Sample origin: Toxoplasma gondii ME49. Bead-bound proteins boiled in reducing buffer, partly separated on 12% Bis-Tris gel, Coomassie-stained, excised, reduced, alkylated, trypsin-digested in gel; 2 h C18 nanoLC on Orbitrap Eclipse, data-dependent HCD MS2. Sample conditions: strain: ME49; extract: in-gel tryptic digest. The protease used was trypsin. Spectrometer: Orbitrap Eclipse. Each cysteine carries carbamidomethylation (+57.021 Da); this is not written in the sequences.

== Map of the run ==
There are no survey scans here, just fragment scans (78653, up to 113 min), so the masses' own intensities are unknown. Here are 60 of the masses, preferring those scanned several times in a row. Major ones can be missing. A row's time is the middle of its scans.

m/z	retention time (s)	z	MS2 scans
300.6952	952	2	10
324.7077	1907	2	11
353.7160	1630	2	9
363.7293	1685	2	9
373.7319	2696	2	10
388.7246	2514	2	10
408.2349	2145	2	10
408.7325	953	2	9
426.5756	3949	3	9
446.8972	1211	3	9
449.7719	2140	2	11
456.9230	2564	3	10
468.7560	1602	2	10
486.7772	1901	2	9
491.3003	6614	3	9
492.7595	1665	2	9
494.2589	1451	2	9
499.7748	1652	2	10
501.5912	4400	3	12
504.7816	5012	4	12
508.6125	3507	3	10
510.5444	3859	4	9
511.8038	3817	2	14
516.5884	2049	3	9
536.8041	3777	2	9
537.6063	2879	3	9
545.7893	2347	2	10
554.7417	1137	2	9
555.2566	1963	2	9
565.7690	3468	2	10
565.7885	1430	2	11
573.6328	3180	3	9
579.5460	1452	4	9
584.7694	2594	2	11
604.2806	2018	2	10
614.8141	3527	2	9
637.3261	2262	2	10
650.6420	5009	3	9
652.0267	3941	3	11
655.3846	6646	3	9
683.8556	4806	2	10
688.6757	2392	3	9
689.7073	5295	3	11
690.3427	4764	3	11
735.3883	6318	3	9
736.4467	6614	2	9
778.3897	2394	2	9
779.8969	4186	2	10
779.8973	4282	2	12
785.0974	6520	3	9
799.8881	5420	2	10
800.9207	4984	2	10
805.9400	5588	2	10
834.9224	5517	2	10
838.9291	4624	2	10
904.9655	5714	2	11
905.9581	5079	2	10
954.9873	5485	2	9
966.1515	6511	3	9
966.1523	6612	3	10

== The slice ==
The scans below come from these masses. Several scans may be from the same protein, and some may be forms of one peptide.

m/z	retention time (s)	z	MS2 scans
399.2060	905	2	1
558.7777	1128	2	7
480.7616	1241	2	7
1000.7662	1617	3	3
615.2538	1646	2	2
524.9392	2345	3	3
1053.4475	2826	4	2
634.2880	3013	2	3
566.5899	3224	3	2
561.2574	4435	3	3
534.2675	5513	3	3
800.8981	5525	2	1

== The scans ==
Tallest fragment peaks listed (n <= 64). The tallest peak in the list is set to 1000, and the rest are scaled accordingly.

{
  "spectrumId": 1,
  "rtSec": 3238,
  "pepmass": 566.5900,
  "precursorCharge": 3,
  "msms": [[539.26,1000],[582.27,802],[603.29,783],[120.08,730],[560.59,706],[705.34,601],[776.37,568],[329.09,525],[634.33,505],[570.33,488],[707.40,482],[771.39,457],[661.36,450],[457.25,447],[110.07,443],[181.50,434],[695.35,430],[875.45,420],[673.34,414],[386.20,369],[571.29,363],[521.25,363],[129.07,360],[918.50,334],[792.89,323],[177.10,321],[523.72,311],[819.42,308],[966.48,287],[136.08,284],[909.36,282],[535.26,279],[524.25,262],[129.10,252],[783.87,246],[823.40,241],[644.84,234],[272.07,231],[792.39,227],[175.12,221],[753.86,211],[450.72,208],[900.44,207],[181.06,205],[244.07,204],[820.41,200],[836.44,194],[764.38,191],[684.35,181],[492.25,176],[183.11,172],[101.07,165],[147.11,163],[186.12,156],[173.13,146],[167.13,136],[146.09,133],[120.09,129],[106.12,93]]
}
Proposed sequence: QCGFASFEHLM(ox)QAR (almost certain, 99%)
Peaks accounted for: 175.12 [y1], 521.25 [y4], 634.33 [y5], 771.39 [y6], 386.20 [y6(2+)], 900.44 [y7], 450.72 [y7(2+)], 524.25 [y8(2+)], 603.29 [y10(2+)], 705.34 [y12(2+)], 457.25 [y4-CH4SO], 570.33 [y5-CH4SO], 707.40 [y6-CH4SO], 836.44 [y7-CH4SO], 673.34 [y12-CH4SO(2+)], 272.07 [b2-NH3], 329.09 [b3-NH3], 909.36 [b8-H2O], 523.72 [b9-H2O(2+)], 101.07 [a1], 560.59 [prec-H2O(3+)], 110.07 [imm(H)], 120.08 [imm(F)]

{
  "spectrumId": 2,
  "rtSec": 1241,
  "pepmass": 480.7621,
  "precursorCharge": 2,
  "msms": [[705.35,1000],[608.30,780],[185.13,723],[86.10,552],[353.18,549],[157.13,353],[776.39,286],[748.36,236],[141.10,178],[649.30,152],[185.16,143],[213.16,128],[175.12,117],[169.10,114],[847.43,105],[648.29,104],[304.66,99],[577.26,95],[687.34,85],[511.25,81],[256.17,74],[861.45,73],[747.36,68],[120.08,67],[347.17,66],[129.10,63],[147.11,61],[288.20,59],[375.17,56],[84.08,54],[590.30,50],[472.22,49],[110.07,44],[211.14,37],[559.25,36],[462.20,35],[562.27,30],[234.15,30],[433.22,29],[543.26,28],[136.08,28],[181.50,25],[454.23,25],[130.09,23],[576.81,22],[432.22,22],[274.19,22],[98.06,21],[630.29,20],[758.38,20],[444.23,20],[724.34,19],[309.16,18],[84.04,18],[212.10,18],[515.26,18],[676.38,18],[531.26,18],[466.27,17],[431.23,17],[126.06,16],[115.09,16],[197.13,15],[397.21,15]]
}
Proposed sequence: LAAPPGGYSK (almost certain, 99%)
Peaks accounted for: 147.11 [y1], 234.15 [y2], 397.21 [y3], 454.23 [y4], 511.25 [y5], 608.30 [y6], 304.66 [y6(2+)], 705.35 [y7], 353.18 [y7(2+)], 776.39 [y8], 847.43 [y9], 185.13 [b2], 256.17 [b3], 129.10 [y1-H2O], 130.09 [y1-NH3], 590.30 [y6-H2O], 687.34 [y7-H2O], 758.38 [y8-H2O], 157.13 [a2], 141.10 [int AP-CO], 169.10 [int AP], 212.10 [int PGG], 309.16 [int PPGG], 375.17 [int PGGY], 462.20 [int PGGYS], 472.22 [int PPGGY], 559.25 [int PPGGYS], 84.08 [imm(K-NH3)], 86.10 [imm(L/I)], 136.08 [imm(Y)]

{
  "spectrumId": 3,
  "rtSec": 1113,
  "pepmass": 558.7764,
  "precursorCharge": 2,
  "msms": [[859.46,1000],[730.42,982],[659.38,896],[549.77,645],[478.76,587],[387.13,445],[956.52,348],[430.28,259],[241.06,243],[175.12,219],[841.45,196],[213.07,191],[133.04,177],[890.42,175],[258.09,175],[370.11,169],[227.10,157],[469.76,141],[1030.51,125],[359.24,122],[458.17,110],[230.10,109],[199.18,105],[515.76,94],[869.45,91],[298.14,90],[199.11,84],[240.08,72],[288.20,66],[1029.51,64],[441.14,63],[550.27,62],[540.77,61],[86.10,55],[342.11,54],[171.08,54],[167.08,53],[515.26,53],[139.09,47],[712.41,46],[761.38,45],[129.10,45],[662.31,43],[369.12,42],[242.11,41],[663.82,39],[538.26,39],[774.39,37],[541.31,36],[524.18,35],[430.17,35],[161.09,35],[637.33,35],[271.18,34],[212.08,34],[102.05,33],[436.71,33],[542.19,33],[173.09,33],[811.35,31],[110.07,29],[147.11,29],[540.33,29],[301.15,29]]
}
Proposed sequence: CPEATQAALR (almost certain, 99%)
Peaks accounted for: 175.12 [y1], 288.20 [y2], 359.24 [y3], 430.28 [y4], 659.38 [y6], 730.42 [y7], 859.46 [y8], 956.52 [y9], 478.76 [y9(2+)], 258.09 [b2], 387.13 [b3], 458.17 [b4], 271.18 [y2-NH3], 541.31 [y5-NH3], 712.41 [y7-H2O], 841.45 [y8-H2O], 469.76 [y9-H2O(2+)], 240.08 [b2-H2O], 369.12 [b3-H2O], 811.35 [b8-H2O], 133.04 [a1], 230.10 [a2], 430.17 [a4], 549.77 [prec-H2O(2+)], 550.27 [prec-NH3(2+)], 173.09 [int AT], 199.11 [int PE-CO], 227.10 [int PE], 298.14 [int PEA], 301.15 [int ATQ], 86.10 [imm(L/I)], 102.05 [imm(E)]

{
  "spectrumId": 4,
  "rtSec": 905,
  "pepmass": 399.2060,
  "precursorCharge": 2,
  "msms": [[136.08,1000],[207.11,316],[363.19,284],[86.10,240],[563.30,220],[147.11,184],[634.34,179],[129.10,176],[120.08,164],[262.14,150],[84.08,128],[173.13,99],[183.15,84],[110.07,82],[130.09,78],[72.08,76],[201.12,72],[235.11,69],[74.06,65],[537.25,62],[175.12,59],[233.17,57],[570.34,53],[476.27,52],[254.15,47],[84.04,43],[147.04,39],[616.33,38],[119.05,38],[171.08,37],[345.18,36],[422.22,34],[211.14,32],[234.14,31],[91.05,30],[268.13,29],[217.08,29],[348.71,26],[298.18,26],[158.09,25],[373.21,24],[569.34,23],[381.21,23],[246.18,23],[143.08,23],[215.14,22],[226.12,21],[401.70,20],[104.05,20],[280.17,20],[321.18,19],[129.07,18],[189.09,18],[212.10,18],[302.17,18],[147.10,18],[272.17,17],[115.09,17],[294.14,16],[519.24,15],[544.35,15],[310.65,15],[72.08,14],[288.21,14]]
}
Proposed sequence: YASITDK (almost certain, 99%)
Peaks accounted for: 147.11 [y1], 262.14 [y2], 363.19 [y3], 476.27 [y4], 563.30 [y5], 634.34 [y6], 235.11 [b2], 129.10 [y1-H2O], 130.09 [y1-NH3], 345.18 [y3-H2O], 616.33 [y6-H2O], 207.11 [a2], 294.14 [a3], 173.13 [int SI-CO], 189.09 [int TD-CO], 201.12 [int SI], 215.14 [int IT], 217.08 [int TD], 302.17 [int SIT], 74.06 [imm(T)], 84.08 [imm(K-NH3)], 86.10 [imm(L/I)], 136.08 [imm(Y)]

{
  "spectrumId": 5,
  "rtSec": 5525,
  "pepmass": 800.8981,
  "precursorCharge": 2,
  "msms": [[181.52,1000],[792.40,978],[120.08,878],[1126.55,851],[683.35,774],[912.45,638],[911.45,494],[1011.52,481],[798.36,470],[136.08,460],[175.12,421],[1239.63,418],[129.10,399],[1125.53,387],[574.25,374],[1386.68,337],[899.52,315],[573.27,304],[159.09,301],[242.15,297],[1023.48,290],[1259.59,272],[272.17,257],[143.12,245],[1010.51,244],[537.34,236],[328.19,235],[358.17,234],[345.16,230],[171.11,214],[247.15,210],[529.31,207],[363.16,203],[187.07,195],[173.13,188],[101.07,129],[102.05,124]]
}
Proposed sequence: QSFLDVLDWGHQR (almost certain, 99%)
Peaks accounted for: 175.12 [y1], 683.35 [y5], 798.36 [y6], 911.45 [y7], 1010.51 [y8], 1125.53 [y9], 363.16 [b3], 345.16 [b3-H2O], 573.27 [b5-H2O], 574.25 [b5-NH3], 101.07 [a1], 792.40 [prec-NH3(2+)], 120.08 [imm(F)], 159.09 [imm(W)]

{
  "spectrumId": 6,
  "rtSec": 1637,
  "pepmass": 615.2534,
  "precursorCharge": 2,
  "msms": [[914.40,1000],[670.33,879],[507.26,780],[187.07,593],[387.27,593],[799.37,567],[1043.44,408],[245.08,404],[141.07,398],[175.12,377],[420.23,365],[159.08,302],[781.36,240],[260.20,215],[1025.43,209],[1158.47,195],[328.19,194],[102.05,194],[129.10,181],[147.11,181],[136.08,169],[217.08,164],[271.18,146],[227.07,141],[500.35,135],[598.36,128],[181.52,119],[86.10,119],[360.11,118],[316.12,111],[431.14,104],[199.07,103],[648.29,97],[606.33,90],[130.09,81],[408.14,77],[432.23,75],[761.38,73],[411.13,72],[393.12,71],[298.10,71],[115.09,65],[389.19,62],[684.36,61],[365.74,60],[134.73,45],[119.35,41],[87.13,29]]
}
Proposed sequence: ADEDEYSCLK (almost certain, 99%)
Peaks accounted for: 147.11 [y1], 260.20 [y2], 420.23 [y3], 507.26 [y4], 670.33 [y5], 799.37 [y6], 914.40 [y7], 1043.44 [y8], 1158.47 [y9], 187.07 [b2], 316.12 [b3], 431.14 [b4], 129.10 [y1-H2O], 130.09 [y1-NH3], 781.36 [y6-H2O], 1025.43 [y8-H2O], 298.10 [b3-H2O], 159.08 [a2], 217.08 [int DE-CO], 227.07 [int DE-H2O], 245.08 [int DE], 360.11 [int DED], 393.12 [int YSC-H2O], 411.13 [int YSC], 86.10 [imm(L/I)], 102.05 [imm(E)], 136.08 [imm(Y)]

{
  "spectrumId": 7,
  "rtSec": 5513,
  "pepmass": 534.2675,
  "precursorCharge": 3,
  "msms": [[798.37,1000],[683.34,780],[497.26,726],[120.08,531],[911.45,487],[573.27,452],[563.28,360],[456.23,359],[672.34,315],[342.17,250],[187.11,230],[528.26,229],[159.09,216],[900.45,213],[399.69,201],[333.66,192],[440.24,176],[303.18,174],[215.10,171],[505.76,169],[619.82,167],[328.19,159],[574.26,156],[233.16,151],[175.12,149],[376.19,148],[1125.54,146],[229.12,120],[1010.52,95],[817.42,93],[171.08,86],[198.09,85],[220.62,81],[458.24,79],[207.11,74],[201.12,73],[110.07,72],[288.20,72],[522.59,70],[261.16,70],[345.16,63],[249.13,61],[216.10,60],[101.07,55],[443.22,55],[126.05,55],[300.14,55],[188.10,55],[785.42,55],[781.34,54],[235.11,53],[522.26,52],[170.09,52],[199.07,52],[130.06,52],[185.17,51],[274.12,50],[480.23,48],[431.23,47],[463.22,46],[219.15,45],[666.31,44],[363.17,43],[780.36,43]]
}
The same neutral mass as scan 5, in a different charge state and at about the same time. Recurring here: that scan's b3, y1, y5, y6, y7, y8 and y9.
Proposed sequence: QSFLDVLDWGHQR (almost certain, 99%)
Peaks accounted for: 175.12 [y1], 303.18 [y2], 440.24 [y3], 220.62 [y3(2+)], 497.26 [y4], 249.13 [y4(2+)], 683.34 [y5], 342.17 [y5(2+)], 798.37 [y6], 399.69 [y6(2+)], 911.45 [y7], 456.23 [y7(2+)], 1010.52 [y8], 505.76 [y8(2+)], 1125.54 [y9], 563.28 [y9(2+)], 619.82 [y10(2+)], 216.10 [b2], 363.17 [b3], 480.23 [y4-NH3], 666.31 [y5-NH3], 333.66 [y5-NH3(2+)], 780.36 [y6-H2O], 781.34 [y6-NH3], 198.09 [b2-H2O], 199.07 [b2-NH3], 345.16 [b3-H2O], 458.24 [b4-H2O], 573.27 [b5-H2O], 672.34 [b6-H2O], 785.42 [b7-H2O], 900.45 [b8-H2O], 101.07 [a1], 188.10 [a2], 528.26 [prec-H2O(3+)], 187.11 [int DV-CO], 201.12 [int LD-CO], 207.11 [int SF-CO], 215.10 [int DV], 229.12 [int LD], 233.16 [int FL-CO], 235.11 [int SF], 261.16 [int FL], 328.19 [int LDV], 376.19 [int FLD], 443.22 [int DVLD], 463.22 [int SFLD], 110.07 [imm(H)], 120.08 [imm(F)], 159.09 [imm(W)]

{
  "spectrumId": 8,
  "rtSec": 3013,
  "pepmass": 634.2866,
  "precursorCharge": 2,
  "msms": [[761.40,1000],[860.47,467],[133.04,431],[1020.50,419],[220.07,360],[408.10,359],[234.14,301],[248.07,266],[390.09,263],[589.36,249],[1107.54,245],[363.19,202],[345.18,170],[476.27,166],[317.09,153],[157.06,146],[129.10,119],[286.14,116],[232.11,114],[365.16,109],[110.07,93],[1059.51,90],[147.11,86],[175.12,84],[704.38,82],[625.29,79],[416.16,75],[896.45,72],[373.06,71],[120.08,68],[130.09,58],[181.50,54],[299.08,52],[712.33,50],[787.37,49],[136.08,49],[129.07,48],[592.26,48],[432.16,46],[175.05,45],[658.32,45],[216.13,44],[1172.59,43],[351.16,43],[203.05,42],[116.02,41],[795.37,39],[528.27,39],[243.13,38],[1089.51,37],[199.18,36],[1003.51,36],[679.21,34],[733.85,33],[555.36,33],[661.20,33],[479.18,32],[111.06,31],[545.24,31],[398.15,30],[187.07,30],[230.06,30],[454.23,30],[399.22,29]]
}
Proposed sequence: CSCVGDLLESK (almost certain, 99%)
Peaks accounted for: 147.11 [y1], 234.14 [y2], 363.19 [y3], 476.27 [y4], 589.36 [y5], 704.38 [y6], 761.40 [y7], 860.47 [y8], 1020.50 [y9], 1107.54 [y10], 248.07 [b2], 408.10 [b3], 679.21 [b6], 129.10 [y1-H2O], 130.09 [y1-NH3], 216.13 [y2-H2O], 345.18 [y3-H2O], 230.06 [b2-H2O], 390.09 [b3-H2O], 661.20 [b6-H2O], 133.04 [a1], 220.07 [a2], 625.29 [prec-H2O(2+)], 243.13 [int LE], 286.14 [int GDL], 399.22 [int GDLL], 432.16 [int CVGD]

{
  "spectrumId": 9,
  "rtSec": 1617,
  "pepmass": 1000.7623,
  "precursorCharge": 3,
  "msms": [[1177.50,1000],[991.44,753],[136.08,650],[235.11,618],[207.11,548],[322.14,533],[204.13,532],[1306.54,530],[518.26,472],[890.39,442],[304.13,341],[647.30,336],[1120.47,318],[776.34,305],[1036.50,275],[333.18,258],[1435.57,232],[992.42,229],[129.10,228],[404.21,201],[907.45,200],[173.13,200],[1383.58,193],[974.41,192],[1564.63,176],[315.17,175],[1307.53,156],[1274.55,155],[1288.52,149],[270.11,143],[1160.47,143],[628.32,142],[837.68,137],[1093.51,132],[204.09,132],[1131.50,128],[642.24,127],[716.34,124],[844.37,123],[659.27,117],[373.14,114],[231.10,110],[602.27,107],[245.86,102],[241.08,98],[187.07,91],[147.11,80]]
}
Proposed sequence: YASITDKQEGGQGTEEEGETNEENAEGK (almost certain, 99%)
Peaks accounted for: 147.11 [y1], 204.13 [y2], 333.18 [y3], 404.21 [y4], 518.26 [y5], 647.30 [y6], 776.34 [y7], 890.39 [y8], 991.44 [y9], 1120.47 [y10], 1177.50 [y11], 1306.54 [y12], 1435.57 [y13], 1564.63 [y14], 1383.58 [y26(2+)], 235.11 [b2], 322.14 [b3], 907.45 [b8], 1036.50 [b9], 1093.51 [b10], 129.10 [y1-H2O], 315.17 [y3-H2O], 974.41 [y9-NH3], 1160.47 [y11-NH3], 1288.52 [y12-H2O], 1274.55 [y24-H2O(2+)], 304.13 [b3-H2O], 207.11 [a2], 187.07 [int EG], 231.10 [int TE], 136.08 [imm(Y)]

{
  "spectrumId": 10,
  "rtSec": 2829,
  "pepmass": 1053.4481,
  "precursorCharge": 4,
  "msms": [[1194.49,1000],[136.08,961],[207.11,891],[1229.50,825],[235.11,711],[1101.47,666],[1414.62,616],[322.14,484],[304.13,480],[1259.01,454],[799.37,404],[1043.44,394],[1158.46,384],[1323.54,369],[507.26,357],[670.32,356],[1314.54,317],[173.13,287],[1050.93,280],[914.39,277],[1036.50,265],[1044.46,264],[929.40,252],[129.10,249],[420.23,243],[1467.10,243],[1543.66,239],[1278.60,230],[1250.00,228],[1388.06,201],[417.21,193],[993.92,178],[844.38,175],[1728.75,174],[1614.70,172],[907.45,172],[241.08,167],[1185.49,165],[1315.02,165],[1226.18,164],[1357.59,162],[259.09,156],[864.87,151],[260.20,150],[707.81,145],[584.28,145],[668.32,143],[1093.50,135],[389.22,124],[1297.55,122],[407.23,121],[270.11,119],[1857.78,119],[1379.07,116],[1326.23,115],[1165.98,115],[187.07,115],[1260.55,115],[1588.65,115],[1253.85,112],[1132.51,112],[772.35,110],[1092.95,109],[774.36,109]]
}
Relative to scan 9, the neutral mass is about 1210.50 Da heavier. Shared peaks include scan 9's b2, b3, b8 and b9. Shifted by that mass: that scan's y1 to 1357.59 (y11 here), y2 to 1414.62 (y12 here), y3 to 1543.66 (y13 here), y4 to 1614.70 (y14 here), y5 to 1728.75 (y15 here).
Proposed sequence: YASITDKQEGGQGTEEEGETNEENAEGKADEDEYSCLK (almost certain, 99%)
Peaks accounted for: 260.20 [y2], 420.23 [y3], 507.26 [y4], 670.32 [y5], 799.37 [y6], 914.39 [y7], 1043.44 [y8], 1158.46 [y9], 1229.50 [y10], 1357.59 [y11], 1414.62 [y12], 707.81 [y12(2+)], 1543.66 [y13], 1614.70 [y14], 1728.75 [y15], 864.87 [y15(2+)], 1857.78 [y16], 929.40 [y16(2+)], 993.92 [y17(2+)], 1050.93 [y18(2+)], 1101.47 [y19(2+)], 1165.98 [y20(2+)], 1194.49 [y21(2+)], 1259.01 [y22(2+)], 1323.54 [y23(2+)], 1388.06 [y24(2+)], 1467.10 [y26(2+)], 1326.23 [y36(3+)], 235.11 [b2], 322.14 [b3], 907.45 [b8], 1036.50 [b9], 1278.60 [b12], 668.32 [b13(2+)], 129.10 [y1-H2O], 1092.95 [y19-NH3(2+)], 1185.49 [y21-H2O(2+)], 1250.00 [y22-H2O(2+)], 1314.54 [y23-H2O(2+)], 1315.02 [y23-NH3(2+)], 1379.07 [y24-H2O(2+)], 304.13 [b3-H2O], 417.21 [b4-H2O], 774.36 [b15-H2O(2+)], 207.11 [a2], 187.07 [int EG], 241.08 [int EE-H2O], 259.09 [int EE], 136.08 [imm(Y)]

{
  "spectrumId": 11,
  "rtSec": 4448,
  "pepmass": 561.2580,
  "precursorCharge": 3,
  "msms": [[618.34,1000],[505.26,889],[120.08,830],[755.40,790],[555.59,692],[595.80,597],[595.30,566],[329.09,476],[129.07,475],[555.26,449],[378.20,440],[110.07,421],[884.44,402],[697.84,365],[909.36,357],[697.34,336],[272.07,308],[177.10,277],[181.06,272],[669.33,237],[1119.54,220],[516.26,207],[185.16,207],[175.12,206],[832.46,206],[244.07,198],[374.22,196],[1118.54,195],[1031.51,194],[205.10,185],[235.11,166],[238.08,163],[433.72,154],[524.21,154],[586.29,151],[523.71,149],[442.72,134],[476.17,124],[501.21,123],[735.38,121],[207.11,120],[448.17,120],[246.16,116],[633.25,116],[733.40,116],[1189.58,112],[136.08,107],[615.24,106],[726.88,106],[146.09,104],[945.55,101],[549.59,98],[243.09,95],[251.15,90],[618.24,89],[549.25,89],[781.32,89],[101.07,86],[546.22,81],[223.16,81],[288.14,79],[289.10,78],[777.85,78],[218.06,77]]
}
Compared with scan 1, the neutral mass is about 16.00 Da lighter. Recurring here: that scan's y1. Moved by the same mass, divided by the ion's charge: scan 1's y4 to 505.26, y5 to 618.34, y6 to 755.40, y6(2+) to 378.20, y7 to 884.44.
Proposed sequence: QCGFASFEHLMQAR (almost certain, 99%)
Peaks accounted for: 175.12 [y1], 246.16 [y2], 374.22 [y3], 505.26 [y4], 618.34 [y5], 755.40 [y6], 378.20 [y6(2+)], 884.44 [y7], 442.72 [y7(2+)], 1031.51 [y8], 516.26 [y8(2+)], 1118.54 [y9], 1189.58 [y10], 595.30 [y10(2+)], 697.34 [y12(2+)], 289.10 [b2], 433.72 [y7-H2O(2+)], 586.29 [y10-H2O(2+)], 272.07 [b2-NH3], 329.09 [b3-NH3], 476.17 [b4-NH3], 546.22 [b5-H2O], 633.25 [b6-H2O], 909.36 [b8-H2O], 523.71 [b9-H2O(2+)], 101.07 [a1], 555.26 [prec-H2O(3+)], 555.59 [prec-NH3(3+)], 177.10 [int GF-CO], 205.10 [int GF], 207.11 [int SF-CO], 218.06 [int CG], 223.16 [int HL-CO], 235.11 [int SF], 251.15 [int HL], 501.21 [int SFEH], 110.07 [imm(H)], 120.08 [imm(F)], 524.21 [b9-H2O(2+) iso1], 595.80 [y10(2+) iso1], 697.84 [y12(2+) iso1], 1119.54 [y9 iso1]

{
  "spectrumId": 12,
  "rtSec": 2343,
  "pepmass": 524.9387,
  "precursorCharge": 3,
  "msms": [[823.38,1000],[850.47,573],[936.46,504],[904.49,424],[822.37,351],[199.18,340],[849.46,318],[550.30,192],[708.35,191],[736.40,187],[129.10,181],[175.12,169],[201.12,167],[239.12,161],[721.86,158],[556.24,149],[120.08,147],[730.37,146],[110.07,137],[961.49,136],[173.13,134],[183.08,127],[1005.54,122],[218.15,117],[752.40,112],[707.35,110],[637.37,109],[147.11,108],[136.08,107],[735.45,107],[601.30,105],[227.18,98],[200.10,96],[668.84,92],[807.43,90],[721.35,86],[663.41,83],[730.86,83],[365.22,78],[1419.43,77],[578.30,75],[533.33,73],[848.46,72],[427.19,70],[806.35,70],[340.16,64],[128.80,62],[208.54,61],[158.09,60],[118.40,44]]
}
Proposed sequence: LSETHTPASVANFAK (almost certain, 99%)
Peaks accounted for: 147.11 [y1], 218.15 [y2], 365.22 [y3], 550.30 [y5], 736.40 [y7], 807.43 [y8], 904.49 [y9], 1005.54 [y10], 730.37 [y14(2+)], 201.12 [b2], 129.10 [y1-H2O], 721.35 [y14-H2O(2+)], 721.86 [y14-NH3(2+)], 173.13 [a2], 110.07 [imm(H)], 120.08 [imm(F)]

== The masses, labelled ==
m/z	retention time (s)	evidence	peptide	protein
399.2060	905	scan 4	YASITDK	Translocation protein SEC62 (S8GVG0)
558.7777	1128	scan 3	CPEATQAALR	Translocation protein SEC62 (S8GVG0)
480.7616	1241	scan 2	LAAPPGGYSK	Translocation protein SEC62 (S8GVG0)
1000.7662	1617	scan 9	YASITDKQEGGQGTEEEGETNEENAEGK	Translocation protein SEC62 (S8GVG0)
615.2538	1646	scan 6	ADEDEYSCLK	Translocation protein SEC62 (S8GVG0)
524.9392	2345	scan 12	LSETHTPASVANFAK	Translocation protein SEC62 (S8GVG0)
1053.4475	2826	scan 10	YASITDKQEGGQGTEEEGETNEENAEGKADEDEYSCLK	Translocation protein SEC62 (S8GVG0)
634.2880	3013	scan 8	CSCVGDLLESK	Translocation protein SEC62 (S8GVG0)
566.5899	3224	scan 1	QCGFASFEHLM(ox)QAR	Translocation protein SEC62 (S8GVG0)
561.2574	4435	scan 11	QCGFASFEHLMQAR	Translocation protein SEC62 (S8GVG0)
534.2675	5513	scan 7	QSFLDVLDWGHQR	Translocation protein SEC62 (S8GVG0)
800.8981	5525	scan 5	QSFLDVLDWGHQR	Translocation protein SEC62 (S8GVG0)

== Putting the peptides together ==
- Scans 1, 2, 3, 4, 5, 6, 7, 8, 9, 10, 11 and 12: 10 peptides of Translocation protein SEC62 (TGME49_293570, S8GVG0). These scans cover residues 254-343, 348-358 and 363-372 of its 390 residues.